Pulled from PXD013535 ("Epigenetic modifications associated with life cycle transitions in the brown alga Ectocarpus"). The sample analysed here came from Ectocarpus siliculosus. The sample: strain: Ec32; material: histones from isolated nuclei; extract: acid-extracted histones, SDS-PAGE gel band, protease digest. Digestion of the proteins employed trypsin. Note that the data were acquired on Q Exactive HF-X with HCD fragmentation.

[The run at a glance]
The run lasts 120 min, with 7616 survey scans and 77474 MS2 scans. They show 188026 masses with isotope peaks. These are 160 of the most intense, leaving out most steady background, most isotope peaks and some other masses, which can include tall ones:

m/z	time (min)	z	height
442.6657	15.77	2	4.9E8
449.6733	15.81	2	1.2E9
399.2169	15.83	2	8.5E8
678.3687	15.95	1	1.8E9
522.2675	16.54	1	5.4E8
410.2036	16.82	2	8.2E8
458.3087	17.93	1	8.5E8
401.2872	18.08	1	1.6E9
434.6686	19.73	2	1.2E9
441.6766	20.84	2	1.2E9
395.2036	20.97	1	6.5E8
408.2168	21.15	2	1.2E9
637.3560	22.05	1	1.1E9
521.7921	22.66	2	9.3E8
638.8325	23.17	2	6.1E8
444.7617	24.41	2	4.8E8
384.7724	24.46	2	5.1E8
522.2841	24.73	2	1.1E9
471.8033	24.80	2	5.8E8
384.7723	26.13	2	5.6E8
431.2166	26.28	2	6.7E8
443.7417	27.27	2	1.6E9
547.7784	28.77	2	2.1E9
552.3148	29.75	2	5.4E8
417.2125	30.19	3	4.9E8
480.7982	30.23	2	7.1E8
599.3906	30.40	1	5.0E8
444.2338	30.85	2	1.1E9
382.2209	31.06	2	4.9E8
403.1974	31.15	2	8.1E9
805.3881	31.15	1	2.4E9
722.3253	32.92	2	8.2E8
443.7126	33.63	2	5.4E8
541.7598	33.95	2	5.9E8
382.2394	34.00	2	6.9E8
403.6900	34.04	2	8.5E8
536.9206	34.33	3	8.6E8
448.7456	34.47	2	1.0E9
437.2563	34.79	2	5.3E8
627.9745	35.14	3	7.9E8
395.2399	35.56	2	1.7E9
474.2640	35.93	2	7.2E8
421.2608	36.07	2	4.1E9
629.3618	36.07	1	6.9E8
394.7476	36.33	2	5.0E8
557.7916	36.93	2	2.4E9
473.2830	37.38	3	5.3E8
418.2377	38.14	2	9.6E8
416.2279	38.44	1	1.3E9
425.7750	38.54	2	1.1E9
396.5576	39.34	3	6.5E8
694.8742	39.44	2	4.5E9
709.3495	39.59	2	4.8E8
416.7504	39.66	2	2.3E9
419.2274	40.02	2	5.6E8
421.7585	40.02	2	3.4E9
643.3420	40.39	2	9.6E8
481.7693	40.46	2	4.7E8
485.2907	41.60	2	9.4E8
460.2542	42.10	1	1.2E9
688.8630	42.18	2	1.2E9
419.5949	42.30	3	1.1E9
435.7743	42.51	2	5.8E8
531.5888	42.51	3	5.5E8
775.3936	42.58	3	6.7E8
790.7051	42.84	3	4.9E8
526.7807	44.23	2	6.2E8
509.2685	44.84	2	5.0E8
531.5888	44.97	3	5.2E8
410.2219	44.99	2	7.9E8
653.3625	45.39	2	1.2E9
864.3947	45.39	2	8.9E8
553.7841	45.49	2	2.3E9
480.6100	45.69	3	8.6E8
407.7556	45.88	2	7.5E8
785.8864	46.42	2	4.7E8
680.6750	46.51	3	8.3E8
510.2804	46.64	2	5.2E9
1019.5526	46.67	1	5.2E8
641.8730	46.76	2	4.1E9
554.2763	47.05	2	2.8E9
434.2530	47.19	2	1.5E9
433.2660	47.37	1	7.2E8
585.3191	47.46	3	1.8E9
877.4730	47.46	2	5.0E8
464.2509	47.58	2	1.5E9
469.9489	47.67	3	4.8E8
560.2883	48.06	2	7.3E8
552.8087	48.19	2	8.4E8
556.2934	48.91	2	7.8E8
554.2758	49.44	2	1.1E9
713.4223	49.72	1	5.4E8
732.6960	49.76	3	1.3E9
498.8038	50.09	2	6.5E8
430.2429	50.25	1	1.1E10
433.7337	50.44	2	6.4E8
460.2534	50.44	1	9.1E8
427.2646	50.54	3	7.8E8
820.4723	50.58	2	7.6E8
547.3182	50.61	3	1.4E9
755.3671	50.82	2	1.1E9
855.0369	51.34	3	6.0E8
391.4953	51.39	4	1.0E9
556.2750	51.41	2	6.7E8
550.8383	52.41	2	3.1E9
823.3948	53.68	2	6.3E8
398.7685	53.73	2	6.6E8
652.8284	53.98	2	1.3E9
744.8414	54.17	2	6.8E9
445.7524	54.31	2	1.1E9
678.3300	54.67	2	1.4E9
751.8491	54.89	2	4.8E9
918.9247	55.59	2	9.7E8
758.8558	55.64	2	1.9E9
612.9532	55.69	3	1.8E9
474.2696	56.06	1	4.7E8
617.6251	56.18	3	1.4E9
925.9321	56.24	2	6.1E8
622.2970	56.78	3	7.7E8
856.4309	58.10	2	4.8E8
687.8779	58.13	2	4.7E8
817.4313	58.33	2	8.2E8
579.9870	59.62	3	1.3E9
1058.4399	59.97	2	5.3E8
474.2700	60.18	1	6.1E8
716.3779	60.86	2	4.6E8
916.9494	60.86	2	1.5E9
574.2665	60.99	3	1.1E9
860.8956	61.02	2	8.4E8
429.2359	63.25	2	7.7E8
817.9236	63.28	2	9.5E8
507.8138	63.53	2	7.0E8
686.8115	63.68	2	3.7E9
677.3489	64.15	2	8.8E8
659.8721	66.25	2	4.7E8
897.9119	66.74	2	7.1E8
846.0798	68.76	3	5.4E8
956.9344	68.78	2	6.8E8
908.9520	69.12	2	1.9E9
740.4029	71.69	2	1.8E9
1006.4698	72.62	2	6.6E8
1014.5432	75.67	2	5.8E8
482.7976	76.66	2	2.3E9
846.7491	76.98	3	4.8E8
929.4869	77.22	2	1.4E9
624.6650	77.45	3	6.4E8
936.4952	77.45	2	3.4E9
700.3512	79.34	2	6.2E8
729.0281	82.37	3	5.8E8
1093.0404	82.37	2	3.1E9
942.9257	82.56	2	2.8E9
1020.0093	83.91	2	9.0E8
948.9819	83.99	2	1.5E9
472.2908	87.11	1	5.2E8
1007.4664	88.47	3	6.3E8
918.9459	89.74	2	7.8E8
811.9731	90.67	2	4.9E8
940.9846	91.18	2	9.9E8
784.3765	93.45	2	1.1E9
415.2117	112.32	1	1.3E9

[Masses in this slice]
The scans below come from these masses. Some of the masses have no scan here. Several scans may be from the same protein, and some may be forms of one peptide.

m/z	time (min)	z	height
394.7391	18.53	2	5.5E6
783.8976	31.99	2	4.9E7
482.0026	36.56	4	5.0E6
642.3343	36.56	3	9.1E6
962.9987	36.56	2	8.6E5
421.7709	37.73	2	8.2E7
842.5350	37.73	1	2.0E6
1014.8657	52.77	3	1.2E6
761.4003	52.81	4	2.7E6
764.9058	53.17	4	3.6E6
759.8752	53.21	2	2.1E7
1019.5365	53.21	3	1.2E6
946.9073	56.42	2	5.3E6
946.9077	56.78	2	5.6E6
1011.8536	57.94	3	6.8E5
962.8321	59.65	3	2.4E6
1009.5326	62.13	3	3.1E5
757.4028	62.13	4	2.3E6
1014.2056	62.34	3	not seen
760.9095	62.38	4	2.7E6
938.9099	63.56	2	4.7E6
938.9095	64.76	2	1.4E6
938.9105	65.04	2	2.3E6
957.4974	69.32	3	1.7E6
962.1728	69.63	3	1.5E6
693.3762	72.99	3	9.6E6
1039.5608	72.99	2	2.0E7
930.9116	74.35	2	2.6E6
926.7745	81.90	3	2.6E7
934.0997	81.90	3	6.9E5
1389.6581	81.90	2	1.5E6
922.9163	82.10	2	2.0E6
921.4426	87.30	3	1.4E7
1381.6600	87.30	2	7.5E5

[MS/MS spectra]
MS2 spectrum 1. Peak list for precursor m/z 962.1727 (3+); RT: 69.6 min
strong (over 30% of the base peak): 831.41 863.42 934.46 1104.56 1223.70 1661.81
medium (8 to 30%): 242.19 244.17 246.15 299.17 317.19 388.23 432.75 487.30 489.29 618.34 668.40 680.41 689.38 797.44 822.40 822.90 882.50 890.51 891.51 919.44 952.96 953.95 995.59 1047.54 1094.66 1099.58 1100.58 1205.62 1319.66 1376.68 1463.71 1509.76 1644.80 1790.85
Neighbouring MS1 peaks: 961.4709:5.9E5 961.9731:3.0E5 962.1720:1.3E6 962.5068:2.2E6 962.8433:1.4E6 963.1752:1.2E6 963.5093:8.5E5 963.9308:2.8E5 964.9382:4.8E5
Explained peaks: 246.15 (y2 +AR), 317.19 (y3 +A), 388.23 (y4 +A), 487.30 (y5 +V), 618.34 (y6 +M), 689.38 (y7 +A), 863.42 (y8 +C[+71.0371]), 934.46 (y9 +A), 1047.54 (y10 +I), 1104.56 (y11 +G), 1205.62 (y12 +T), 1319.66 (y13 +N), 1376.68 (y14 +G), 1463.71 (y15 +S), 1661.81 (y17 +PT), 831.41 (y17 2+), 1790.85 (y18 +E), 299.17 (b3 +GQI), 680.41 (b7), 882.50 (b9 +TT), 995.59 (b10 +L), 1094.66 (b11 +V), 1223.70 (b12 +E), 1644.80 (y17-NH3), 822.40 (y17-H2O 2+), 822.90 (y17-NH3 2+), 432.75 (b9-H2O 2+), 489.29 (b10-H2O 2+), 242.19 (internal-IK)
Call: GQIKPGVTTLVEPTSGNTGIAC[+71.0371]AMVAAAR 90%
From: Cysteine synthase (CYS, D7G5F6)

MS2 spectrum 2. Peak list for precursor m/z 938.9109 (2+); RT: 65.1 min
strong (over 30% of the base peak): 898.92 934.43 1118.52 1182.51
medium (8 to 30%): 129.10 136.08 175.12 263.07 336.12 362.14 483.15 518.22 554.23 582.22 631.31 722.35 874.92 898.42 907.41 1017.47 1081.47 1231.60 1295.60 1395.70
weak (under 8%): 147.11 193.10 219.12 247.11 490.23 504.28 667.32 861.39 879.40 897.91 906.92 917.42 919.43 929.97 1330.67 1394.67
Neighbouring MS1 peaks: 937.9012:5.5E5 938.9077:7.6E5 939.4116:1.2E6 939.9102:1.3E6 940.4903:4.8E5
Explained peaks: 175.12 (y1 +R), 504.28 (y4 +SLE), 722.35 (y6 +SM), 934.43 (y8 +PD), 1081.47 (y9 +M[+15.9949]), 1182.51 (y10 +T), 1295.60 (y11 +L), 1394.67 (y12 +V), 336.12 (b3 +GYD), 483.15 (b4 +M[+15.9949]), 582.22 (b5 +V), 1017.47 (y9-CH4SO), 1118.52 (y10-CH4SO), 1231.60 (y11-CH4SO), 1330.67 (y12-CH4SO), 518.22 (b5-CH4SO), 631.31 (b6-CH4SO), 879.40 (b8-CH4SO), 193.10 (a2), 554.23 (a5), 219.12 (internal-M[+15.9949]V-CO), 247.11 (internal-M[+15.9949]V), 263.07 (internal-DM[+15.9949]), 362.14 (internal-DM[+15.9949]V), 136.08 (Imm-Y)
Call: GYDM[+15.9949]VLTM[+15.9949]PDSMSLER 99%
From: Cysteine synthase (CYS, D7G5F6)

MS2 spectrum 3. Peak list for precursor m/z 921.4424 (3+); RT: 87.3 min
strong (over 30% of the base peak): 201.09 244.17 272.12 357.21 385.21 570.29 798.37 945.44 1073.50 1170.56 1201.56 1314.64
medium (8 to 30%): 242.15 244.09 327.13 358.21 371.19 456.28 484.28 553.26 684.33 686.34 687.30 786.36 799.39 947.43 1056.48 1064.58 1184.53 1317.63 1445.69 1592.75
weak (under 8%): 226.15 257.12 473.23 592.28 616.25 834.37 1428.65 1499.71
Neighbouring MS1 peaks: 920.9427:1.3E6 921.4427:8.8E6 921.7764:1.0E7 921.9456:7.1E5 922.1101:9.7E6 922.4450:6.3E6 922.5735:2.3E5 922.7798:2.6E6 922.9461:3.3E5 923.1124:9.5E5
Explained peaks: 244.17 (y2 +PK), 358.21 (y3 +N), 473.23 (y4 +D), 570.29 (y5 +P), 684.33 (y6 +N), 798.37 (y7 +N), 945.44 (y8 +F), 1073.50 (y9 +Q), 1201.56 (y10 +Q), 1314.64 (y11 +L), 1445.69 (y12 +M), 1592.75 (y13 +F), 201.09 (b2 +AE), 272.12 (b3 +A), 385.21 (b4 +I), 484.28 (b5 +V), 686.34 (b7 +SD), 1170.56 (b12), 1317.63 (b13 +F), 226.15 (y2-H2O), 553.26 (y5-NH3), 1056.48 (y9-NH3), 1184.53 (y10-NH3), 592.28 (y10-H2O 2+), 1428.65 (y12-NH3), 357.21 (a4), 456.28 (a5), 242.15 (internal-LQ), 244.09 (internal-EN), 257.12 (internal-QQ), 327.13 (internal-NPD)
Call: AEAIVSDLGENAFMLQQFNNPDNPK 99%
From: Cysteine synthase (CYS, D7G5F6)

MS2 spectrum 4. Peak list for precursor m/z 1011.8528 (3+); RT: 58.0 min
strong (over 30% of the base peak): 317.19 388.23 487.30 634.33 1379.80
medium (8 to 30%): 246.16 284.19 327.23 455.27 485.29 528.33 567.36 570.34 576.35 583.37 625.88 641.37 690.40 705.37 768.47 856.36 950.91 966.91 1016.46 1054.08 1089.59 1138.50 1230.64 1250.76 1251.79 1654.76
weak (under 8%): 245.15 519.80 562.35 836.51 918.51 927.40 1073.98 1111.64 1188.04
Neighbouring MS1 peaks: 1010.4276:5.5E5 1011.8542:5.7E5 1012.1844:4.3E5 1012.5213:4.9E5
Relative to scan 1, the neutral mass is about 149.04 Da heavier. Shared peaks include scan 1's y2, y3, y4 and y5.
Explained peaks: 246.16 (y2 +AR), 317.19 (y3 +A), 388.23 (y4 +A), 487.30 (y5 +V), 634.33 (y6 +M[+15.9949]), 705.37 (y7 +A), 856.36 (y8 +C[+47.9847]), 927.40 (y9 +A), 1654.76 (y17), 455.27 (b4), 583.37 (b5 +K), 836.51 (b8 +PGV), 519.80 (b10 2+ +TT), 576.35 (b11 2+ +L), 1250.76 (b12 +V), 625.88 (b12 2+), 1379.80 (b13 +E), 690.40 (b13 2+), 918.51 (b18 2+), 1054.08 (b21 2+ +TGI), 1089.59 (b22 2+ +A), 570.34 (y6-CH4SO), 641.37 (y7-CH4SO)
Call: RGQIKPGVTTLVEPTSGNTGIAC[+47.9847]AM[+15.9949]VAAAR 90%
From: Cysteine synthase (CYS, D7G5F6)

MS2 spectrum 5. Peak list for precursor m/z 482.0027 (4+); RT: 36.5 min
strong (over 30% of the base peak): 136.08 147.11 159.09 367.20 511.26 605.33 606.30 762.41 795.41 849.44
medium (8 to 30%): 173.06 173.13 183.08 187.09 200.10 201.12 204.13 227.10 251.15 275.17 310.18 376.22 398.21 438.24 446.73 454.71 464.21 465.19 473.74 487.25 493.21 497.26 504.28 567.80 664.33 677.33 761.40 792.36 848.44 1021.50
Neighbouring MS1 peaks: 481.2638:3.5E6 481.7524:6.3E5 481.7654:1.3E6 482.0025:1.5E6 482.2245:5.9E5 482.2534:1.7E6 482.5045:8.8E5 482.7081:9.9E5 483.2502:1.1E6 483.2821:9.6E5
Explained peaks: 147.11 (y1 +K), 204.13 (y2 +G), 275.17 (y3 +A), 376.22 (y4 +T), 504.28 (y5 +Q), 605.33 (y6 +T), 251.15 (b2 +IH), 795.41 (b7), 398.21 (b7 2+), 446.73 (b8 2+ +P), 1021.50 (b9 +E), 511.26 (b9 2+), 567.80 (b10 2+ +L), 487.25 (y5-NH3), 227.10 (internal-PE), 159.09 (Imm-W)
Call: IHRETTGPELWTQTAGK 99%
From: Cysteine synthase (CYS, D7G5F6)

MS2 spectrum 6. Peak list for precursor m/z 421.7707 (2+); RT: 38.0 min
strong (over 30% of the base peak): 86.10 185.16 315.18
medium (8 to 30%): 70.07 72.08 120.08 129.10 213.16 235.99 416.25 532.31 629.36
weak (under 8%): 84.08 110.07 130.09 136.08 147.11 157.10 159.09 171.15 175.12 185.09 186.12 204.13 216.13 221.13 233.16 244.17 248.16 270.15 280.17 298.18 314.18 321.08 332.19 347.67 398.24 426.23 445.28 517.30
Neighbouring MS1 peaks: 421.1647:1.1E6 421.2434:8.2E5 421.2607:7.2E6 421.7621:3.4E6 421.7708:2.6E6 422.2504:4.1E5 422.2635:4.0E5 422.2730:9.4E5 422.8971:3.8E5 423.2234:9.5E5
Explained peaks: 147.11 (y1 +K), 248.16 (y2 +T), 416.25 (y4 +PA), 517.30 (y5 +T), 213.16 (b2 +LV), 129.10 (y1-H2O), 130.09 (y1-NH3), 398.24 (y4-H2O), 185.16 (a2), 270.15 (internal-TPA), 70.07 (Imm-P), 72.08 (Imm-V), 84.08 (Imm-K-NH3), 86.10 (Imm-L/I)
Call: LVLTPATK 99%
From: Cysteine synthase (CYS, D7G5F6)
Probably mixed in: VIPSLQGK [z=2] - 204.13 (y2), 332.19 (y3), 445.28 (y4), 532.31 (y5), 629.36 (y6)

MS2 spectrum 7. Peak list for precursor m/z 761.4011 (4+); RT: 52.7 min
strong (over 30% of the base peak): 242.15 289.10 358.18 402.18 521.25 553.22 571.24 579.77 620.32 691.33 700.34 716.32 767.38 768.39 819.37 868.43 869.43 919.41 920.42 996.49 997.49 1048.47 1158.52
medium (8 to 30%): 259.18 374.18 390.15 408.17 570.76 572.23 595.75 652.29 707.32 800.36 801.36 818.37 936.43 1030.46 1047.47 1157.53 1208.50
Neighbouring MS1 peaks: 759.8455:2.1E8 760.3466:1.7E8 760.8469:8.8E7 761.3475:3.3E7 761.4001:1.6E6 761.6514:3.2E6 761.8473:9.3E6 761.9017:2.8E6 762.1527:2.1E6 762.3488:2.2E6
Explained peaks: 936.43 (y9), 919.41 (y9-NH3)
Call: RGQIKPGVTTLVEPTSGNTGIAC[+57.0215]AM[+15.9949]VAAAR 60%; other 40%
From: Cysteine synthase (CYS, D7G5F6), if the peptide is right

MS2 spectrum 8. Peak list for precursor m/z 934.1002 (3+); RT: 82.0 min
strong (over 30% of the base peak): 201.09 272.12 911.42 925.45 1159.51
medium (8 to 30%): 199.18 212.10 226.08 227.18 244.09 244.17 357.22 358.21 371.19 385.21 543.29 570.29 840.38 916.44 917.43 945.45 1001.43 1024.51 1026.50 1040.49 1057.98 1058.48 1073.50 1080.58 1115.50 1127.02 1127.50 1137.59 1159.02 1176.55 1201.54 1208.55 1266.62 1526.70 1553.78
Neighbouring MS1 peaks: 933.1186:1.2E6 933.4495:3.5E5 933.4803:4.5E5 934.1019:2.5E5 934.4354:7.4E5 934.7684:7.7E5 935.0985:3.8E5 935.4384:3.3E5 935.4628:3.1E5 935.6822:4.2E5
Against scan 3, this peptide measures about 37.97 Da heavier. Recurring here: scan 3's b3, b4, y2, y3, y5, y8, y9 and y10.
Explained peaks: 244.17 (y2 +PK), 358.21 (y3 +N), 570.29 (y5 +PD), 945.45 (y8 +FNN), 1073.50 (y9 +Q), 1201.54 (y10 +Q), 1001.43 (y17 2+), 1057.98 (y18 2+ +L), 1115.50 (y19 2+ +D), 1159.02 (y20 2+ +S), 1208.55 (y21 2+ +V), 201.09 (b2 +AE), 272.12 (b3 +A), 385.21 (b4 +I), 1127.02 (y20-CH4SO 2+), 1176.55 (y21-CH4SO 2+), 357.22 (a4), 212.10 (internal-NP), 1058.48 (y18 2+ 13C), 1159.51 (y20 2+ 13C)
Call: AEAIVSDLGENAFM[+15.9949]LQQFNNPDNPK, carrying a sodium ion in place of a proton (+21.982 Da) at an undetermined site 90%
From: Cysteine synthase (CYS, D7G5F6)

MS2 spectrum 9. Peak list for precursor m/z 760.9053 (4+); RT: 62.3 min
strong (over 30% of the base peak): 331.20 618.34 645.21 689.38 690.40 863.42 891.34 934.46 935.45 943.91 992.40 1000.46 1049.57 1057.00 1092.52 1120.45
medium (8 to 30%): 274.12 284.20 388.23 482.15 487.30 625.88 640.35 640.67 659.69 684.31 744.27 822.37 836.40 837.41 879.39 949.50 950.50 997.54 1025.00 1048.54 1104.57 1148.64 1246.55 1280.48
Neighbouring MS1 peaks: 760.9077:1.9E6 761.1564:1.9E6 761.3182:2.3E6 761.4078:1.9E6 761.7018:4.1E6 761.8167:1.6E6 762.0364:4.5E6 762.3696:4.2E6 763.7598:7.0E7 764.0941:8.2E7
Explained peaks: 388.23 (y4), 487.30 (y5 +V), 618.34 (y6 +M), 689.38 (y7 +A), 863.42 (y8 +C[+71.0371]), 934.46 (y9 +A), 1104.57 (y11 +GI), 625.88 (b12 2+), 690.40 (b13 2+ +E), 997.54 (b20 2+)
Call: RGQIKPGVTTLVEPTSGNTGIAC[+71.0371]AMVAAAR 40%; other 60%
From: Cysteine synthase (CYS, D7G5F6), if the peptide is right

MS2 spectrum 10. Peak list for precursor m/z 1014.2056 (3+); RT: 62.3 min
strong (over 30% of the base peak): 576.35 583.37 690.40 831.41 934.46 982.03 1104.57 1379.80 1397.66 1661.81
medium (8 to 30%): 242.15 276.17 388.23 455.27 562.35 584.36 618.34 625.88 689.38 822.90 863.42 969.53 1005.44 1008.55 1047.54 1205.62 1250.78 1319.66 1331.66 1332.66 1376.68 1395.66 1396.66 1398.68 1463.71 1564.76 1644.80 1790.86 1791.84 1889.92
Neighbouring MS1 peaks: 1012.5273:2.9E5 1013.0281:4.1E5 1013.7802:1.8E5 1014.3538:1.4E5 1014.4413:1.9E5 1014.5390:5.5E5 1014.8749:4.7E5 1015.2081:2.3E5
Compared with scan 1, this peptide measures about 156.10 Da heavier. Shared peaks include that scan's y11, y12, y13, y14, y15, y17, y17 2+ and y18. Shifted by that mass: scan 1's b3 to 455.27 (b4 here), b12 to 1379.80 (b13 here).
Explained peaks: 388.23 (y4), 618.34 (y6 +MV), 689.38 (y7 +A), 863.42 (y8 +C[+71.0371]), 934.46 (y9 +A), 1047.54 (y10 +I), 1104.57 (y11 +G), 1205.62 (y12 +T), 1319.66 (y13 +N), 1376.68 (y14 +G), 1463.71 (y15 +S), 1564.76 (y16 +T), 1661.81 (y17 +P), 831.41 (y17 2+), 1790.86 (y18 +E), 1889.92 (y19 +V), 455.27 (b4), 583.37 (b5 +K), 576.35 (b11 2+), 625.88 (b12 2+ +V), 1379.80 (b13 +E), 690.40 (b13 2+), 1644.80 (y17-NH3), 822.90 (y17-NH3 2+), 242.15 (internal-QI)
Call: RGQIKPGVTTLVEPTSGNTGIAC[+71.0371]AMVAAAR 90%
From: Cysteine synthase (CYS, D7G5F6)

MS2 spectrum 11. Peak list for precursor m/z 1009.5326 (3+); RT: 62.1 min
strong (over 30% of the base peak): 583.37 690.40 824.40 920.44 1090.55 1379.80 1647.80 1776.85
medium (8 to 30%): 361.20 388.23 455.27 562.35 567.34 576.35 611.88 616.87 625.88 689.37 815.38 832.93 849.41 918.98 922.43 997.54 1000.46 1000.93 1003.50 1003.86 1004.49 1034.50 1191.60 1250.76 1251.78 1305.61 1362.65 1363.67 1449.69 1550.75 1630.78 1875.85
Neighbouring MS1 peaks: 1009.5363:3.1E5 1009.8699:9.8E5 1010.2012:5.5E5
Compared with scan 10, this peptide measures about 14.02 Da lighter. Recurring here: scan 10's b4, b5, b11 2+, b12 2+, b13, b13 2+, y4 and y7. Moved by the same mass: scan 10's y8 to 849.41, y9 to 920.44, y11 to 1090.55, y12 to 1191.60, y14 to 1362.65.
Explained peaks: 388.23 (y4), 689.37 (y7 +AMV), 849.41 (y8 +C[+57.0215]), 920.44 (y9 +A), 1090.55 (y11 +GI), 1191.60 (y12 +T), 1362.65 (y14 +GN), 1449.69 (y15 +S), 1550.75 (y16 +T), 1647.80 (y17 +P), 824.40 (y17 2+), 1776.85 (y18 +E), 455.27 (b4), 583.37 (b5 +K), 576.35 (b11 2+), 1250.76 (b12 +V), 625.88 (b12 2+), 1379.80 (b13 +E), 690.40 (b13 2+), 997.54 (b20 2+), 1630.78 (y17-NH3), 815.38 (y17-H2O 2+), 567.34 (b11-H2O 2+), 616.87 (b12-H2O 2+), 1003.86 (parent-NH3 3+)
Call: RGQIKPGVTTLVEPTSGNTGIAC[+57.0215]AMVAAAR 99%
From: Cysteine synthase (CYS, D7G5F6)

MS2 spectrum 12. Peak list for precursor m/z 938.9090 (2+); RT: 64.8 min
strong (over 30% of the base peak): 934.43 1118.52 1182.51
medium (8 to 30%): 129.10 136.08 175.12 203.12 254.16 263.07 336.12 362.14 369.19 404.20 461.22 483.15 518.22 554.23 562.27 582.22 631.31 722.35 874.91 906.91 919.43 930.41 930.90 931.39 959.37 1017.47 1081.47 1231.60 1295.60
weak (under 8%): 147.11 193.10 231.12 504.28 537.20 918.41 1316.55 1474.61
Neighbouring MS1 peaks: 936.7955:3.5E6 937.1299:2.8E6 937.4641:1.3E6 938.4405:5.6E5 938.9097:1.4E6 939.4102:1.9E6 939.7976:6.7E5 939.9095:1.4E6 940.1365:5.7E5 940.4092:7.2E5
The same precursor as scan 2 and at about the same time. Recurring here: scan 2's b5, y1, y4, y6, y8, y9, y10 and y11.
Explained peaks: 175.12 (y1 +R), 504.28 (y4 +SLE), 722.35 (y6 +SM), 934.43 (y8 +PD), 1081.47 (y9 +M[+15.9949]), 1182.51 (y10 +T), 1295.60 (y11 +L), 336.12 (b3 +GYD), 483.15 (b4 +M[+15.9949]), 582.22 (b5 +V), 1017.47 (y9-CH4SO), 1118.52 (y10-CH4SO), 1231.60 (y11-CH4SO), 518.22 (b5-CH4SO), 631.31 (b6-CH4SO), 193.10 (a2), 554.23 (a5), 906.91 (parent-CH4SO 2+), 263.07 (internal-DM[+15.9949]), 362.14 (internal-DM[+15.9949]V), 136.08 (Imm-Y)
Call: GYDM[+15.9949]VLTM[+15.9949]PDSMSLER 99%
From: Cysteine synthase (CYS, D7G5F6)

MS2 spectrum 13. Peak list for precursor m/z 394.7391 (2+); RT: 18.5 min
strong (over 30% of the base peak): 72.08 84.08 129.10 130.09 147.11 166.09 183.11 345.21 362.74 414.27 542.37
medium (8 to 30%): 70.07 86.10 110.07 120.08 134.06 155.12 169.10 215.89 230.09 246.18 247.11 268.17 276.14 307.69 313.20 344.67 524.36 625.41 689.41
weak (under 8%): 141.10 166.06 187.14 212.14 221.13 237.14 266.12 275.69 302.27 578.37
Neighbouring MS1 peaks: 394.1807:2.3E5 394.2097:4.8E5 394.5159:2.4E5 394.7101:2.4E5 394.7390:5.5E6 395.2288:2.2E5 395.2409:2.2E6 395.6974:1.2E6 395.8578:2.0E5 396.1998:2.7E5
Explained peaks: 147.11 (y1 +K), 246.18 (y2 +V), 414.27 (y4 +PA), 542.37 (y5 +K), 689.41 (y6 +M[+15.9949]), 345.21 (y6 2+), 247.11 (b2 +VM[+15.9949]), 129.10 (y1-H2O), 130.09 (y1-NH3), 625.41 (y6-CH4SO), 313.20 (y6-CH4SO 2+), 183.11 (b2-CH4SO), 578.37 (b6-CH4SO), 362.74 (parent-CH4SO 2+), 141.10 (internal-PA-CO), 169.10 (internal-PA), 268.17 (internal-PAV), 276.14 (internal-M[+15.9949]K), 70.07 (Imm-P), 72.08 (Imm-V), 84.08 (Imm-K-NH3)
Call: VM[+15.9949]KPAVK 99%
From: Cysteine synthase (CYS, D7G5F6)

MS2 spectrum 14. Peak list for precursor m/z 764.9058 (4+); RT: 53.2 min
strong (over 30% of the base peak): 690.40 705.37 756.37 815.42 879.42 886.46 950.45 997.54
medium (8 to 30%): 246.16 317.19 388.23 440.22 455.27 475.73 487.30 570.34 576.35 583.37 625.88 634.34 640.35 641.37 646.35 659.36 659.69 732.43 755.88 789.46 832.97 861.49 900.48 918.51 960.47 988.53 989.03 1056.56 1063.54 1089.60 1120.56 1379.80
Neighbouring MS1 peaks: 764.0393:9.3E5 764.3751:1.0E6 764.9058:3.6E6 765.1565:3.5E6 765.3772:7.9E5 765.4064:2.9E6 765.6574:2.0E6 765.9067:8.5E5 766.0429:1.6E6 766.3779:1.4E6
Against scan 10, this peptide measures about 16.00 Da heavier. Shared peaks include that scan's b4, b5, b11 2+, b12 2+, b13, b13 2+ and y4. Moved by the same mass: scan 10's y6 to 634.34, y7 to 705.37, y8 to 879.42, y9 to 950.45, y10 to 1063.54.
Explained peaks: 246.16 (y2 +AR), 317.19 (y3 +A), 388.23 (y4 +A), 487.30 (y5 +V), 634.34 (y6 +M[+15.9949]), 705.37 (y7 +A), 879.42 (y8 +C[+71.0371]), 950.45 (y9 +A), 475.73 (y9 2+), 1063.54 (y10 +I), 1120.56 (y11 +G), 455.27 (b4), 583.37 (b5 +K), 576.35 (b11 2+), 625.88 (b12 2+ +V), 1379.80 (b13 +E), 690.40 (b13 2+), 789.46 (b15 2+ +PT), 832.97 (b16 2+ +S), 861.49 (b17 2+ +G), 918.51 (b18 2+ +N), 646.35 (b19 3+ +T), 997.54 (b20 2+ +G), 1089.60 (b22 2+ +IA), 641.37 (y7-CH4SO), 815.42 (y8-CH4SO), 886.46 (y9-CH4SO), 1056.56 (y11-CH4SO), 988.53 (b20-H2O 2+), 989.03 (b20-NH3 2+)
Call: RGQIKPGVTTLVEPTSGNTGIAC[+71.0371]AM[+15.9949]VAAAR 90%
From: Cysteine synthase (CYS, D7G5F6)

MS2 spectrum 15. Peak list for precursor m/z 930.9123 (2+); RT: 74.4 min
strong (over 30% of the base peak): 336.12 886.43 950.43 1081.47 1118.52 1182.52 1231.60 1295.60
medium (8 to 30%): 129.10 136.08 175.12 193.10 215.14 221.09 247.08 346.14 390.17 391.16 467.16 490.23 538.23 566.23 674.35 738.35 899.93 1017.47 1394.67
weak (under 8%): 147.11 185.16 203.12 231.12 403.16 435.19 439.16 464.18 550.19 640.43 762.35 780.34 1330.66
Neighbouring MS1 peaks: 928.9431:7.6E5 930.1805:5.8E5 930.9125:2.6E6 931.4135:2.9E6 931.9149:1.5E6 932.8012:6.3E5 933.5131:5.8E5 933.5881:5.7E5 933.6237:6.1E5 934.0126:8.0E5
Compared with scan 12, the neutral mass is about 15.99 Da lighter. Recurring here: that scan's b3, y1, y9, y10 and y11. Moved by the same mass: scan 12's b4 to 467.16, b5 to 566.23.
Explained peaks: 175.12 (y1 +R), 738.35 (y6), 950.43 (y8 +PD), 1081.47 (y9 +M), 1182.52 (y10 +T), 1295.60 (y11 +L), 1394.67 (y12 +V), 221.09 (b2 +GY), 336.12 (b3 +D), 467.16 (b4 +M), 566.23 (b5 +V), 674.35 (y6-CH4SO), 886.43 (y8-CH4SO), 1017.47 (y9-CH4SO), 1118.52 (y10-CH4SO), 1231.60 (y11-CH4SO), 1330.66 (y12-CH4SO), 762.35 (b7-H2O), 193.10 (a2), 439.16 (a4), 538.23 (a5), 203.12 (internal-MV-CO), 215.14 (internal-LT), 231.12 (internal-MV), 247.08 (internal-DM), 346.14 (internal-DMV), 136.08 (Imm-Y)
Call: GYDMVLTMPDSM[+15.9949]SLER 99%
From: Cysteine synthase (CYS, D7G5F6)

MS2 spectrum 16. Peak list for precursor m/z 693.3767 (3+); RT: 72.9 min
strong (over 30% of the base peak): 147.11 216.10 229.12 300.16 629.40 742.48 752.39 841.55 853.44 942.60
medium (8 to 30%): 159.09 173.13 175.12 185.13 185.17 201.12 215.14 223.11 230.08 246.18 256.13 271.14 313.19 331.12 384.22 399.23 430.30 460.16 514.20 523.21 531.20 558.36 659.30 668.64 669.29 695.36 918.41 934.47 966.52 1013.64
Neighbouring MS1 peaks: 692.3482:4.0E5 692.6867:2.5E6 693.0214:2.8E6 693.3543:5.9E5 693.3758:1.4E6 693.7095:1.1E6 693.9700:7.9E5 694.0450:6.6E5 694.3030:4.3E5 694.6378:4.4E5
Explained peaks: 147.11 (y1 +K), 752.39 (y7), 853.44 (y8 +T), 966.52 (y9 +L), 229.12 (b2 +ID), 300.16 (b3 +A), 201.12 (a2), 399.23 (internal-DALV)
Call: IDALVAGVGTGGTLTGSGQYLK 90%
From: Cysteine synthase (CYS, D7G5F6)
Probably mixed in: TNDEAGDGTTTATVLAQAIVK [z=3] - 216.10 (b2), 246.18 (y2), 331.12 (b3), 430.30 (y4), 531.20 (b5), 558.36 (y5), 629.40 (y6), 742.48 (y7), 841.55 (y8), 942.60 (y9), 1013.64 (y10)

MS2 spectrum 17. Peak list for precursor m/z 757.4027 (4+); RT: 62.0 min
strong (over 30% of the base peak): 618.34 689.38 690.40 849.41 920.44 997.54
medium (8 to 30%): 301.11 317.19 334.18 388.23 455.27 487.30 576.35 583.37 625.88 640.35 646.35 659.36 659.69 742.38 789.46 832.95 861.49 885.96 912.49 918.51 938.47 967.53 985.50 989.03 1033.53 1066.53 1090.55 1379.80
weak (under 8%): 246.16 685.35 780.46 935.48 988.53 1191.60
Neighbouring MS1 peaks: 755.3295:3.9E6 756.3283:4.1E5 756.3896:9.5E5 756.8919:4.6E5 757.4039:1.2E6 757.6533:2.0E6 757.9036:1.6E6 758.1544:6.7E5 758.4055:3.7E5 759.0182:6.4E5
The same neutral mass as scan 11, in a different charge state and at about the same time. Recurring here: scan 11's b13 2+, b20 2+, y4, y7, y8, y9, y11 and y12.
Explained peaks: 246.16 (y2 +AR), 317.19 (y3 +A), 388.23 (y4 +A), 487.30 (y5 +V), 618.34 (y6 +M), 689.38 (y7 +A), 849.41 (y8 +C[+57.0215]), 920.44 (y9 +A), 1033.53 (y10 +I), 1090.55 (y11 +G), 1191.60 (y12 +T), 455.27 (b4), 583.37 (b5 +K), 576.35 (b11 2+), 625.88 (b12 2+ +V), 1379.80 (b13 +E), 690.40 (b13 2+), 789.46 (b15 2+ +PT), 861.49 (b17 2+ +SG), 918.51 (b18 2+ +N), 646.35 (b19 3+ +T), 997.54 (b20 2+ +G), 780.46 (b15-H2O 2+), 988.53 (b20-H2O 2+), 989.03 (b20-NH3 2+)
Call: RGQIKPGVTTLVEPTSGNTGIAC[+57.0215]AMVAAAR 99%
From: Cysteine synthase (CYS, D7G5F6)

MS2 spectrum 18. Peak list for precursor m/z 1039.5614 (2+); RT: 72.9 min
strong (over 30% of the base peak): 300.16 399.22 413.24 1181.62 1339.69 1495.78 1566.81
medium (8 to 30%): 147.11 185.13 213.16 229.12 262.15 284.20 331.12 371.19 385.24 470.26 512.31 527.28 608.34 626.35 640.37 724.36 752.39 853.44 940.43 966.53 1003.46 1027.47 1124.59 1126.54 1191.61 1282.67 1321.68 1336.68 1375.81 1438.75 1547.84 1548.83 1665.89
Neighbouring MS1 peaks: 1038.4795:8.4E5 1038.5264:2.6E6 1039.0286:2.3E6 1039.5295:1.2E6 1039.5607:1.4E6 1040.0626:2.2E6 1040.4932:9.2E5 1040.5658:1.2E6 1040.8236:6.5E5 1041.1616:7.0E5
Same neutral mass as scan 16, at another charge and at about the same time. Shared peaks include that scan's b2, b3, y1, y7, y8 and y9.
Explained peaks: 147.11 (y1 +K), 608.34 (y5), 752.39 (y7 +GS), 853.44 (y8 +T), 966.53 (y9 +L), 1124.59 (y11 +GT), 1181.62 (y12 +G), 1282.67 (y13 +T), 1339.69 (y14 +G), 1438.75 (y15 +V), 1495.78 (y16 +G), 1566.81 (y17 +A), 1665.89 (y18 +V), 229.12 (b2 +ID), 300.16 (b3 +A), 413.24 (b4 +L), 512.31 (b5 +V), 640.37 (b7 +AG), 1321.68 (y14-H2O), 385.24 (a4), 185.13 (internal-AL), 213.16 (internal-LV), 284.20 (internal-ALV), 399.22 (internal-DALV)
Call: IDALVAGVGTGGTLTGSGQYLK 99%
From: Cysteine synthase (CYS, D7G5F6)

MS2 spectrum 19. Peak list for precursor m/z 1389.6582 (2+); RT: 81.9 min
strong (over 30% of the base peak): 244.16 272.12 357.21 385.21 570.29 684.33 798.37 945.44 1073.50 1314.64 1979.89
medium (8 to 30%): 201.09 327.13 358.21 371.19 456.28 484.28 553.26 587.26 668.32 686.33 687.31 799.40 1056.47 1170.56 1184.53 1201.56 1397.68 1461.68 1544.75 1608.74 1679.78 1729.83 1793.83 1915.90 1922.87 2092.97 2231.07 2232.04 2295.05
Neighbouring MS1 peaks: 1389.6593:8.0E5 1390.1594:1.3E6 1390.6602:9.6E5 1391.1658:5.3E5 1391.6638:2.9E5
Against scan 3, the neutral mass is about 16.00 Da heavier. Recurring here: that scan's y3, y5, y6, y7, y8, y9, y10 and y11. Moved by the same mass: that scan's y12 to 1461.68, y13 to 1608.74.
Explained peaks: 244.16 (y2 +PK), 358.21 (y3 +N), 570.29 (y5 +PD), 684.33 (y6 +N), 798.37 (y7 +N), 945.44 (y8 +F), 1073.50 (y9 +Q), 1201.56 (y10 +Q), 1314.64 (y11 +L), 1461.68 (y12 +M[+15.9949]), 1608.74 (y13 +F), 1679.78 (y14 +A), 1793.83 (y15 +N), 1922.87 (y16 +E), 1979.89 (y17 +G), 2092.97 (y18 +L), 2295.05 (y20 +SD), 201.09 (b2 +AE), 272.12 (b3 +A), 385.21 (b4 +I), 484.28 (b5 +V), 686.33 (b7 +SD), 1170.56 (b12), 553.26 (y5-NH3), 1056.47 (y9-NH3), 1184.53 (y10-NH3), 1397.68 (y12-CH4SO), 1544.75 (y13-CH4SO), 1729.83 (y15-CH4SO), 668.32 (b7-H2O), 357.21 (a4), 456.28 (a5), 327.13 (internal-NPD)
Call: AEAIVSDLGENAFM[+15.9949]LQQFNNPDNPK 99%
From: Cysteine synthase (CYS, D7G5F6)

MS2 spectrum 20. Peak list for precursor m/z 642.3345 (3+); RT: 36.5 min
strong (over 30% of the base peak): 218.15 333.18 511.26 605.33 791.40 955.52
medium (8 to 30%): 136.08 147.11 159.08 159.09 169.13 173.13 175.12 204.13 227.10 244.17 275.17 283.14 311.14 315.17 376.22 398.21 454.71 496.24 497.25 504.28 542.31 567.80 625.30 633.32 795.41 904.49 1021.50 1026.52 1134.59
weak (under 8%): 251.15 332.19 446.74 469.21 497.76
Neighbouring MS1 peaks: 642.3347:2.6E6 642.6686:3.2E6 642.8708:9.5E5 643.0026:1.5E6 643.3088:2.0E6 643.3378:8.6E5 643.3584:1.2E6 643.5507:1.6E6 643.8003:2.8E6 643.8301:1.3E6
Same neutral mass as scan 5, at another charge and at about the same time. Shared peaks include that scan's b9 2+, b10 2+, y1, y2, y3, y4, y5 and y6.
Explained peaks: 147.11 (y1 +K), 204.13 (y2 +G), 275.17 (y3 +A), 376.22 (y4 +T), 504.28 (y5 +Q), 605.33 (y6 +T), 791.40 (y7 +W), 904.49 (y8 +L), 251.15 (b2 +IH), 795.41 (b7), 398.21 (b7 2+), 446.74 (b8 2+ +P), 1021.50 (b9 +E), 511.26 (b9 2+), 1134.59 (b10 +L), 567.80 (b10 2+), 159.08 (internal-TG), 227.10 (internal-PE), 159.09 (Imm-W)
Call: IHRETTGPELWTQTAGK 99%
From: Cysteine synthase (CYS, D7G5F6)

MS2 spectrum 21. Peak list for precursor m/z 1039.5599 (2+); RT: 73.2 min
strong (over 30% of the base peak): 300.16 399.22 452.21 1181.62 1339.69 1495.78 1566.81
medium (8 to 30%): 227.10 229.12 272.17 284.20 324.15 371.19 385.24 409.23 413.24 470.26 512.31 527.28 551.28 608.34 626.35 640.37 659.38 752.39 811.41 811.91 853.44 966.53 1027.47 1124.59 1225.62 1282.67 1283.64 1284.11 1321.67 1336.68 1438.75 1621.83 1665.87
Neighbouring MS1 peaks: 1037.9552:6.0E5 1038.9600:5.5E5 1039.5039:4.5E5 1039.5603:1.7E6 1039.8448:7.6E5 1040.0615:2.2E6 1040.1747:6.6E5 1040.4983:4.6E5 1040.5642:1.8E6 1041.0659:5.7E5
The same precursor as scan 18 and at about the same time. Recurring here: scan 18's y11, y12, y13, y14, y15, y16, y17 and y18.
Explained peaks: 608.34 (y5), 752.39 (y7 +GS), 853.44 (y8 +T), 966.53 (y9 +L), 1124.59 (y11 +GT), 1181.62 (y12 +G), 1282.67 (y13 +T), 1339.69 (y14 +G), 1438.75 (y15 +V), 1495.78 (y16 +G), 1566.81 (y17 +A), 1665.87 (y18 +V), 229.12 (b2 +ID), 300.16 (b3 +A), 413.24 (b4 +L), 512.31 (b5 +V), 640.37 (b7 +AG), 1321.67 (y14-H2O), 385.24 (a4), 284.20 (internal-ALV), 399.22 (internal-DALV)
Call: IDALVAGVGTGGTLTGSGQYLK 99%
From: Cysteine synthase (CYS, D7G5F6)

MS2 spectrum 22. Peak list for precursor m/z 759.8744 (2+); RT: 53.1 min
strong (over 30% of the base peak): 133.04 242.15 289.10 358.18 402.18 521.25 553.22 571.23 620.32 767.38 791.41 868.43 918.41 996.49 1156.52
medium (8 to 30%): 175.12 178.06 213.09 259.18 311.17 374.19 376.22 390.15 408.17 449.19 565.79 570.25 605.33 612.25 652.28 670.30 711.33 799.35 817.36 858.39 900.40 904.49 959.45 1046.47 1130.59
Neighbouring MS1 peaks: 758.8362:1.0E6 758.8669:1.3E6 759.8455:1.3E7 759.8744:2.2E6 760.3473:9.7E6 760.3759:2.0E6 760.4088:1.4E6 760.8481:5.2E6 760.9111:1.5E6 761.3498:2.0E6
Against scan 20, this peptide measures about 406.25 Da lighter. Recurring here: that scan's y4, y6, y7 and y8.
Explained peaks: 376.22 (y4), 605.33 (y6 +TQ), 791.41 (y7 +W), 904.49 (y8 +L), 1130.59 (y10 +PE), 565.79 (y10 2+), 213.09 (b2-H2O)
Call: ETTGPELWTQTAGK 90%
From: Cysteine synthase (CYS, D7G5F6)

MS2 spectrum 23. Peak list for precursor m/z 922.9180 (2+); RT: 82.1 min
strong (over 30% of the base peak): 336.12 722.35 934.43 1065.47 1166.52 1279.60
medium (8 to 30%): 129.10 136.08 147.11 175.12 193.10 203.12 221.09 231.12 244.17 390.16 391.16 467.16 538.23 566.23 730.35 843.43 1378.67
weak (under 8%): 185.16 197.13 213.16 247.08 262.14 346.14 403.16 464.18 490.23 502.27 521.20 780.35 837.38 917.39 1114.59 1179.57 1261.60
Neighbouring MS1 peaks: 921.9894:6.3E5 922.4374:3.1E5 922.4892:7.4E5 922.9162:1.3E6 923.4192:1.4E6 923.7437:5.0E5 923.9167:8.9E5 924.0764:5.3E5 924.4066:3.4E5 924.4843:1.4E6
Compared with scan 15, this peptide measures about 15.99 Da lighter. Recurring here: scan 15's b2, b3, b4, b5 and y1. Moved by the same mass: that scan's y6 to 722.35, y8 to 934.43, y9 to 1065.47, y10 to 1166.52, y11 to 1279.60.
Explained peaks: 175.12 (y1 +R), 722.35 (y6), 837.38 (y7 +D), 934.43 (y8 +P), 1065.47 (y9 +M), 1166.52 (y10 +T), 1279.60 (y11 +L), 1378.67 (y12 +V), 221.09 (b2 +GY), 336.12 (b3 +D), 467.16 (b4 +M), 566.23 (b5 +V), 917.39 (y8-NH3), 1261.60 (y11-H2O), 193.10 (a2), 538.23 (a5), 185.16 (internal-VL-CO), 203.12 (internal-MV-CO), 213.16 (internal-VL), 231.12 (internal-MV), 247.08 (internal-DM), 346.14 (internal-DMV), 136.08 (Imm-Y)
Call: GYDMVLTMPDSMSLER 99%
From: Cysteine synthase (CYS, D7G5F6)

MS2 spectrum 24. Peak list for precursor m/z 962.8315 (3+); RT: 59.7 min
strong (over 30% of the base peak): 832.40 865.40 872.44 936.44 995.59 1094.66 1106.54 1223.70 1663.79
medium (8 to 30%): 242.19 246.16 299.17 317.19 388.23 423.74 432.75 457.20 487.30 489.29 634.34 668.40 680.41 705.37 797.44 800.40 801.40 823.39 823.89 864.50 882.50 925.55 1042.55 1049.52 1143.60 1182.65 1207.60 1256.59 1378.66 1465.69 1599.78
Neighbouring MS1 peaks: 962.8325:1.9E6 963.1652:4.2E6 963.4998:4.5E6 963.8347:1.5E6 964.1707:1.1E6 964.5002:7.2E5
Against scan 1, this peptide measures about 1.98 Da heavier. Shared peaks include scan 1's b9, b10, b11, b12, y2, y3, y4 and y5. Moved by the same mass: that scan's y8 to 865.40, y9 to 936.44, y10 to 1049.52, y11 to 1106.54, y12 to 1207.60.
Explained peaks: 246.16 (y2 +AR), 317.19 (y3 +A), 388.23 (y4 +A), 487.30 (y5 +V), 634.34 (y6 +M[+15.9949]), 705.37 (y7 +A), 865.40 (y8 +C[+57.0215]), 936.44 (y9 +A), 1049.52 (y10 +I), 1106.54 (y11 +G), 1207.60 (y12 +T), 1378.66 (y14 +GN), 1465.69 (y15 +S), 1663.79 (y17 +PT), 832.40 (y17 2+), 299.17 (b3 +GQI), 680.41 (b7), 882.50 (b9 +TT), 995.59 (b10 +L), 1094.66 (b11 +V), 1223.70 (b12 +E), 801.40 (y8-CH4SO), 872.44 (y9-CH4SO), 1042.55 (y11-CH4SO), 1143.60 (y12-CH4SO), 1599.78 (y17-CH4SO), 800.40 (y17-CH4SO 2+), 823.39 (y17-H2O 2+), 823.89 (y17-NH3 2+), 864.50 (b9-H2O), 432.75 (b9-H2O 2+), 489.29 (b10-H2O 2+), 242.19 (internal-IK)
Call: GQIKPGVTTLVEPTSGNTGIAC[+57.0215]AM[+15.9949]VAAAR 99%
From: Cysteine synthase (CYS, D7G5F6)

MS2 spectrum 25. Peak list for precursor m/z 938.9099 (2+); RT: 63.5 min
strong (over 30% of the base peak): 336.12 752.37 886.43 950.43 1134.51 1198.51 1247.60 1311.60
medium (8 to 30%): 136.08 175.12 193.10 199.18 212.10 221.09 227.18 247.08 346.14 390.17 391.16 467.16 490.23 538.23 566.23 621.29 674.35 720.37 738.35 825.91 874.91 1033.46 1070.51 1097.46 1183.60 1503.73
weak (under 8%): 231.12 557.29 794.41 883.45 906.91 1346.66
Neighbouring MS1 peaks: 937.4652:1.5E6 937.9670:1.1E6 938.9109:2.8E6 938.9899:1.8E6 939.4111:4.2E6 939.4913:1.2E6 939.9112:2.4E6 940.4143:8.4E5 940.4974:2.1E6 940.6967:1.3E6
Compared with scan 15, this peptide measures about 16.00 Da heavier. Recurring here: scan 15's b2, b3, b4, b5, y1, y6 and y8. Moved by the same mass: that scan's y9 to 1097.46, y10 to 1198.51, y11 to 1311.60.
Explained peaks: 175.12 (y1 +R), 738.35 (y6), 950.43 (y8 +PD), 1097.46 (y9 +M[+15.9949]), 1198.51 (y10 +T), 1311.60 (y11 +L), 221.09 (b2 +GY), 336.12 (b3 +D), 467.16 (b4 +M), 566.23 (b5 +V), 674.35 (y6-CH4SO), 886.43 (y8-CH4SO), 1033.46 (y9-CH4SO), 1134.51 (y10-CH4SO), 1247.60 (y11-CH4SO), 1346.66 (y12-CH4SO), 193.10 (a2), 538.23 (a5), 906.91 (parent-CH4SO 2+), 231.12 (internal-MV), 247.08 (internal-DM), 346.14 (internal-DMV), 136.08 (Imm-Y)
Call: GYDMVLTM[+15.9949]PDSM[+15.9949]SLER 99%
From: Cysteine synthase (CYS, D7G5F6)

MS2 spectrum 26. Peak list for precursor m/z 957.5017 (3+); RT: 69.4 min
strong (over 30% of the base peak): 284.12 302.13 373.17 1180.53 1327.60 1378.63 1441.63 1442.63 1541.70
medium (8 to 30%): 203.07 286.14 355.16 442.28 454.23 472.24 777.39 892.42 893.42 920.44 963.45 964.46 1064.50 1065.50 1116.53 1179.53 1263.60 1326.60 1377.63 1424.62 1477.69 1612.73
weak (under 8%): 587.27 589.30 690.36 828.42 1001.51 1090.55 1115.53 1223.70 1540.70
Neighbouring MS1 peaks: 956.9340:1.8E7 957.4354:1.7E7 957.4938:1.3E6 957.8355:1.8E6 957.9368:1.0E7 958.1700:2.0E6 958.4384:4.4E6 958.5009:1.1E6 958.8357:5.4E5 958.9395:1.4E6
Against scan 1, this peptide measures about 14.01 Da lighter. Recurring here: scan 1's b12. Shifted by that mass: that scan's y9 to 920.44, y11 to 1090.55.
Explained peaks: 920.44 (y9), 1090.55 (y11 +GI), 1223.70 (b12)
Call: GQIKPGVTTLVEPTSGNTGIAC[+57.0215]AMVAAAR 60%; other 40%
From: Cysteine synthase (CYS, D7G5F6), if the peptide is right
Probably mixed in: DSVAVDFDTADSTM[+15.9949]GPLR [z=2] - 203.07 (b2), 302.13 (b3), 373.17 (b4), 442.28 (y4), 472.24 (b5), 587.27 (b6), 690.36 (y6), 777.39 (y7), 892.42 (y8), 963.45 (y9), 1064.50 (y10), 1179.53 (y11), 1326.60 (y12), 1441.63 (y13), 1540.70 (y14)

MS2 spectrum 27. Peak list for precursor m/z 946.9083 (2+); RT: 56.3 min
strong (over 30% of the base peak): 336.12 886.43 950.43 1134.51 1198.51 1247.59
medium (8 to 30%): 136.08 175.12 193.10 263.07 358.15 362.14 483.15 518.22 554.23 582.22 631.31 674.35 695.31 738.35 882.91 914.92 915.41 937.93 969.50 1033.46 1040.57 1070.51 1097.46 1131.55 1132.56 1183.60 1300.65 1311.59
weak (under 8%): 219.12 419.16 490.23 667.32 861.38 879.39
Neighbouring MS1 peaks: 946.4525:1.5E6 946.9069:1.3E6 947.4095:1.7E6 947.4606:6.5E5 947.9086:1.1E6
Explained peaks: 175.12 (y1 +R), 1097.46 (y9), 1198.51 (y10 +T), 1311.59 (y11 +L), 336.12 (b3 +GYD), 483.15 (b4 +M[+15.9949]), 582.22 (b5 +V), 695.31 (b6 +L), 419.16 (b4-CH4SO), 518.22 (b5-CH4SO), 631.31 (b6-CH4SO), 193.10 (a2), 554.23 (a5), 914.92 (parent-CH4SO 2+), 362.14 (internal-DM[+15.9949]V), 136.08 (Imm-Y), 915.41 (parent-CH4SO 2+ 13C)
Call: GYDM[+15.9949]VLTMPDSM[+31.9898]SLER 30%; GYDM[+15.9949]VLTM[+31.9898]PDSMSLER 5%; other 65%
Too few site-determining ions to place the modification firmly.
From: Cysteine synthase (CYS, D7G5F6), if the peptide is right

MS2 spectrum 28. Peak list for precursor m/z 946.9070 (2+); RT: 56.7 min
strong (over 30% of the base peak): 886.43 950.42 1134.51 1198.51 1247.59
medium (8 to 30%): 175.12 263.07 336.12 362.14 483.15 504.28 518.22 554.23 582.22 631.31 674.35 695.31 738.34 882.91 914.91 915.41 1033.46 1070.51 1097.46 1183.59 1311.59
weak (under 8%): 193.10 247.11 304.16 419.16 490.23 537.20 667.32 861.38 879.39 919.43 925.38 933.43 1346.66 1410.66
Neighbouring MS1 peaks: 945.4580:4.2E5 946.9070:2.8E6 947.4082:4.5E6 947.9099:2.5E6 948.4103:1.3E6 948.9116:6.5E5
Compared with scan 2, this peptide measures about 15.99 Da heavier. Recurring here: scan 2's b3, b4, b5, y1 and y4. Moved by the same mass: that scan's y9 to 1097.46, y10 to 1198.51, y11 to 1311.59, y12 to 1410.66.
Explained peaks: 175.12 (y1 +R), 304.16 (y2 +E), 504.28 (y4 +SL), 1097.46 (y9), 1198.51 (y10 +T), 1311.59 (y11 +L), 1410.66 (y12 +V), 336.12 (b3 +GYD), 483.15 (b4 +M[+15.9949]), 582.22 (b5 +V), 695.31 (b6 +L), 419.16 (b4-CH4SO), 518.22 (b5-CH4SO), 631.31 (b6-CH4SO), 193.10 (a2), 554.23 (a5), 667.32 (a6), 914.91 (parent-CH4SO 2+), 362.14 (internal-DM[+15.9949]V), 915.41 (parent-CH4SO 2+ 13C)
Call: GYDM[+15.9949]VLTMPDSM[+31.9898]SLER 75%; GYDM[+15.9949]VLTM[+31.9898]PDSMSLER 15%
Too few site-determining ions to place the modification firmly.
From: Cysteine synthase (CYS, D7G5F6)

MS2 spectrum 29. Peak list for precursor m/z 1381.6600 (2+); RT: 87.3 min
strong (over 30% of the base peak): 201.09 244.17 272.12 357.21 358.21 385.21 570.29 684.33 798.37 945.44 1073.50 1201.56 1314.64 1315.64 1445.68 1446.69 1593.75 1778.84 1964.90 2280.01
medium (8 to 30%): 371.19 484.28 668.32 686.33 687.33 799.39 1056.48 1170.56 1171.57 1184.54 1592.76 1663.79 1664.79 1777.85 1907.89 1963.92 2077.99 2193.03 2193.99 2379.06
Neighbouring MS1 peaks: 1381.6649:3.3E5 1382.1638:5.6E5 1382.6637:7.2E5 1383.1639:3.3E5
Same neutral mass as scan 3, at another charge and at about the same time. The peaks in common include that scan's y6, y7, y8, y9, y10, y11, y12 and y13.
Explained peaks: 244.17 (y2 +PK), 358.21 (y3 +N), 570.29 (y5 +PD), 684.33 (y6 +N), 798.37 (y7 +N), 945.44 (y8 +F), 1073.50 (y9 +Q), 1201.56 (y10 +Q), 1314.64 (y11 +L), 1445.68 (y12 +M), 1592.76 (y13 +F), 1663.79 (y14 +A), 1777.85 (y15 +N), 201.09 (b2 +AE), 272.12 (b3 +A), 385.21 (b4 +I), 484.28 (b5 +V), 686.33 (b7 +SD), 1170.56 (b12), 2193.03 (b20), 1056.48 (y9-NH3), 1184.54 (y10-NH3), 668.32 (b7-H2O), 357.21 (a4), 1171.57 (b12 13C), 1315.64 (y11 13C), 1446.69 (y12 13C), 1593.75 (y13 13C), 1664.79 (y14 13C)
Call: AEAIVSDLGENAFMLQQFNNPDNPK 99%
From: Cysteine synthase (CYS, D7G5F6)

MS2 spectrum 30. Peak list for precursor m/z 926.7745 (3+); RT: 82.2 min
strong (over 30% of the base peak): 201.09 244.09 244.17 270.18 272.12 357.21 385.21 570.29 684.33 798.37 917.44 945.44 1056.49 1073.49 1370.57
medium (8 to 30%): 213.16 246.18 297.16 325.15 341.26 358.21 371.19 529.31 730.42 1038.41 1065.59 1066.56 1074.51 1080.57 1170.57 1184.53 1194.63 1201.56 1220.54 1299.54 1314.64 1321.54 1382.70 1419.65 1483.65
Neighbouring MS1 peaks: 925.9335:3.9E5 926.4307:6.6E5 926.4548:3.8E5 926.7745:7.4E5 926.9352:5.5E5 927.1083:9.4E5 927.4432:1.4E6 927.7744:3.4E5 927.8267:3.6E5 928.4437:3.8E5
Same neutral mass as scan 19, in a different charge state and at about the same time. Recurring here: scan 19's y3, y5, y6, y7, y8, y9, y10 and y11.
Explained peaks: 244.17 (y2 +PK), 358.21 (y3 +N), 570.29 (y5 +PD), 684.33 (y6 +N), 798.37 (y7 +N), 945.44 (y8 +F), 1073.49 (y9 +Q), 1201.56 (y10 +Q), 1314.64 (y11 +L), 201.09 (b2 +AE), 272.12 (b3 +A), 385.21 (b4 +I), 1170.57 (b12), 1056.49 (y9-NH3), 1184.53 (y10-NH3), 357.21 (a4), 213.16 (internal-IV), 244.09 (internal-EN)
Call: AEAIVSDLGENAFM[+15.9949]LQQFNNPDNPK 99%
From: Cysteine synthase (CYS, D7G5F6)

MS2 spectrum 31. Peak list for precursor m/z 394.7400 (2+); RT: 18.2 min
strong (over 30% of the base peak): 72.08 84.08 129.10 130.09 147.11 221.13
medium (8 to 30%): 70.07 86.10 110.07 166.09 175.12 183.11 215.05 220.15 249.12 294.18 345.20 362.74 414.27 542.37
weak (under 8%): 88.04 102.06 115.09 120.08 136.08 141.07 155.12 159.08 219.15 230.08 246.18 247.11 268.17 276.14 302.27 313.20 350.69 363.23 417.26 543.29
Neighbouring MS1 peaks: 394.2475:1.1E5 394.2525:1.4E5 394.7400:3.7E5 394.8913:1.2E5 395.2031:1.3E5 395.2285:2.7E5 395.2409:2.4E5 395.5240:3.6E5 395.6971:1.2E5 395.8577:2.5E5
Same precursor as scan 13 and at about the same time. Shared peaks include that scan's b2, y1, y2, y4, y5 and y6 2+.
Explained peaks: 147.11 (y1 +K), 246.18 (y2 +V), 414.27 (y4 +PA), 542.37 (y5 +K), 345.20 (y6 2+ +M[+15.9949]), 247.11 (b2 +VM[+15.9949]), 543.29 (b5 +KPA), 129.10 (y1-H2O), 130.09 (y1-NH3), 313.20 (y6-CH4SO 2+), 183.11 (b2-CH4SO), 362.74 (parent-CH4SO 2+), 268.17 (internal-PAV), 276.14 (internal-M[+15.9949]K), 70.07 (Imm-P), 72.08 (Imm-V), 84.08 (Imm-K-NH3)
Call: VM[+15.9949]KPAVK 98%
From: Cysteine synthase (CYS, D7G5F6)

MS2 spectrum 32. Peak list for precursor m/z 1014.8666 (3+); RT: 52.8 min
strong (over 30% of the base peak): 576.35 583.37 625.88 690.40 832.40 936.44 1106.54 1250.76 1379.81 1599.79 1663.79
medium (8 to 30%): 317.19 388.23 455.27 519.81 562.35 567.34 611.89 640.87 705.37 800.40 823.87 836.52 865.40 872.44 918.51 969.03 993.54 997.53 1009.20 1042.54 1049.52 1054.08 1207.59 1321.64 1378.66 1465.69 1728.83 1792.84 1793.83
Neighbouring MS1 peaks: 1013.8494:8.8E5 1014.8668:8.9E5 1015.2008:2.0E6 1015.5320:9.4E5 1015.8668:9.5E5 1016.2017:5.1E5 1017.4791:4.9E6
Against scan 4, the neutral mass is about 9.04 Da heavier. Shared peaks include that scan's b12 2+, b13, b13 2+, b18 2+, b21 2+, y3, y4 and y7. Shifted by that mass: scan 4's y8 to 865.40, y9 to 936.44, y17 to 1663.79.
Explained peaks: 317.19 (y3 +AAR), 388.23 (y4 +A), 705.37 (y7 +AM[+15.9949]V), 865.40 (y8 +C[+57.0215]), 936.44 (y9 +A), 1049.52 (y10 +I), 1106.54 (y11 +G), 1207.59 (y12 +T), 1321.64 (y13 +N), 1378.66 (y14 +G), 1465.69 (y15 +S), 1663.79 (y17 +PT), 832.40 (y17 2+), 1792.84 (y18 +E), 455.27 (b4), 583.37 (b5 +K), 836.52 (b8 +PGV), 519.81 (b10 2+ +TT), 576.35 (b11 2+ +L), 1250.76 (b12 +V), 625.88 (b12 2+), 1379.81 (b13 +E), 690.40 (b13 2+), 918.51 (b18 2+), 969.03 (b19 2+ +T), 997.53 (b20 2+ +G), 1054.08 (b21 2+ +I), 872.44 (y9-CH4SO), 1042.54 (y11-CH4SO), 1599.79 (y17-CH4SO), 800.40 (y17-CH4SO 2+), 1728.83 (y18-CH4SO), 567.34 (b11-H2O 2+), 993.54 (parent-CH4SO 3+), 1009.20 (parent-NH3 3+)
Call: RGQIKPGVTTLVEPTSGNTGIAC[+57.0215]AM[+15.9949]VAAAR 99%
From: Cysteine synthase (CYS, D7G5F6)

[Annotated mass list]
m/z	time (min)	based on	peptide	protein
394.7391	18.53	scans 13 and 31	VM[+15.9949]KPAVK	CYS
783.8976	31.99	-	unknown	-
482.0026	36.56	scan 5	IHRETTGPELWTQTAGK	CYS
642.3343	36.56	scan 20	IHRETTGPELWTQTAGK	CYS
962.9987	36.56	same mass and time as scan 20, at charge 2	IHRETTGPELWTQTAGK	CYS
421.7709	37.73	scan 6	LVLTPATK	CYS
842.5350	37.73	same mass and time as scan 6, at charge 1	LVLTPATK	CYS
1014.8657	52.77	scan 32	RGQIKPGVTTLVEPTSGNTGIAC[+57.0215]AM[+15.9949]VAAAR	CYS
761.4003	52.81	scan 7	RGQIKPGVTTLVEPTSGNTGIAC[+57.0215]AM[+15.9949]VAAAR (uncertain)	CYS, if the peptide is right
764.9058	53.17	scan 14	RGQIKPGVTTLVEPTSGNTGIAC[+71.0371]AM[+15.9949]VAAAR	CYS
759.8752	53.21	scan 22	ETTGPELWTQTAGK	CYS
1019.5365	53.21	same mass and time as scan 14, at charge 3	RGQIKPGVTTLVEPTSGNTGIAC[+71.0371]AM[+15.9949]VAAAR	CYS
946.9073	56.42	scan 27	GYDM[+15.9949]VLTMPDSM[+31.9898]SLER (only a guess)	CYS, if the peptide is right
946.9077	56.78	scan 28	GYDM[+15.9949]VLTMPDSM[+31.9898]SLER (site uncertain)	CYS
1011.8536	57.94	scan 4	RGQIKPGVTTLVEPTSGNTGIAC[+47.9847]AM[+15.9949]VAAAR	CYS
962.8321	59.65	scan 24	GQIKPGVTTLVEPTSGNTGIAC[+57.0215]AM[+15.9949]VAAAR	CYS
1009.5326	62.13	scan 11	RGQIKPGVTTLVEPTSGNTGIAC[+57.0215]AMVAAAR	CYS
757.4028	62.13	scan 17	RGQIKPGVTTLVEPTSGNTGIAC[+57.0215]AMVAAAR	CYS
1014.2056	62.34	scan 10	RGQIKPGVTTLVEPTSGNTGIAC[+71.0371]AMVAAAR	CYS
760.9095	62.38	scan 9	RGQIKPGVTTLVEPTSGNTGIAC[+71.0371]AMVAAAR (only a guess)	CYS, if the peptide is right
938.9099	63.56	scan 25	GYDMVLTM[+15.9949]PDSM[+15.9949]SLER	CYS
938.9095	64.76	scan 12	GYDM[+15.9949]VLTM[+15.9949]PDSMSLER	CYS
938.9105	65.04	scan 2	GYDM[+15.9949]VLTM[+15.9949]PDSMSLER	CYS
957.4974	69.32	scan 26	GQIKPGVTTLVEPTSGNTGIAC[+57.0215]AMVAAAR (uncertain)	CYS, if the peptide is right
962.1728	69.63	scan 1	GQIKPGVTTLVEPTSGNTGIAC[+71.0371]AMVAAAR	CYS
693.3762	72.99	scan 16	IDALVAGVGTGGTLTGSGQYLK	CYS
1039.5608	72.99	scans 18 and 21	IDALVAGVGTGGTLTGSGQYLK	CYS
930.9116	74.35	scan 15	GYDMVLTMPDSM[+15.9949]SLER	CYS
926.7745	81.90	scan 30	AEAIVSDLGENAFM[+15.9949]LQQFNNPDNPK	CYS
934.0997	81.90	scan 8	AEAIVSDLGENAFM[+15.9949]LQQFNNPDNPK with a sodium ion in place of a proton (+21.982 Da); the site is not settled	CYS
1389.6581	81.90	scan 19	AEAIVSDLGENAFM[+15.9949]LQQFNNPDNPK	CYS
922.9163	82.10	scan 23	GYDMVLTMPDSMSLER	CYS
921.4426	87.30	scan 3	AEAIVSDLGENAFMLQQFNNPDNPK	CYS
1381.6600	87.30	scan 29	AEAIVSDLGENAFMLQQFNNPDNPK	CYS

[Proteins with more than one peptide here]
- Scans 1, 2, 3, 4, 5, 6, 8, 10, 11, 12, 13, 14, 15, 16, 17, 18, 19, 20, 21, 22, 23, 24, 25, 28, 29, 30, 31 and 32: 9 peptides of Cysteine synthase (CYS, D7G5F6). These scans cover residues 82-127, 138-145 and 154-224 of its 345 residues. Scans 7, 9, 26 and 27 may belong here too.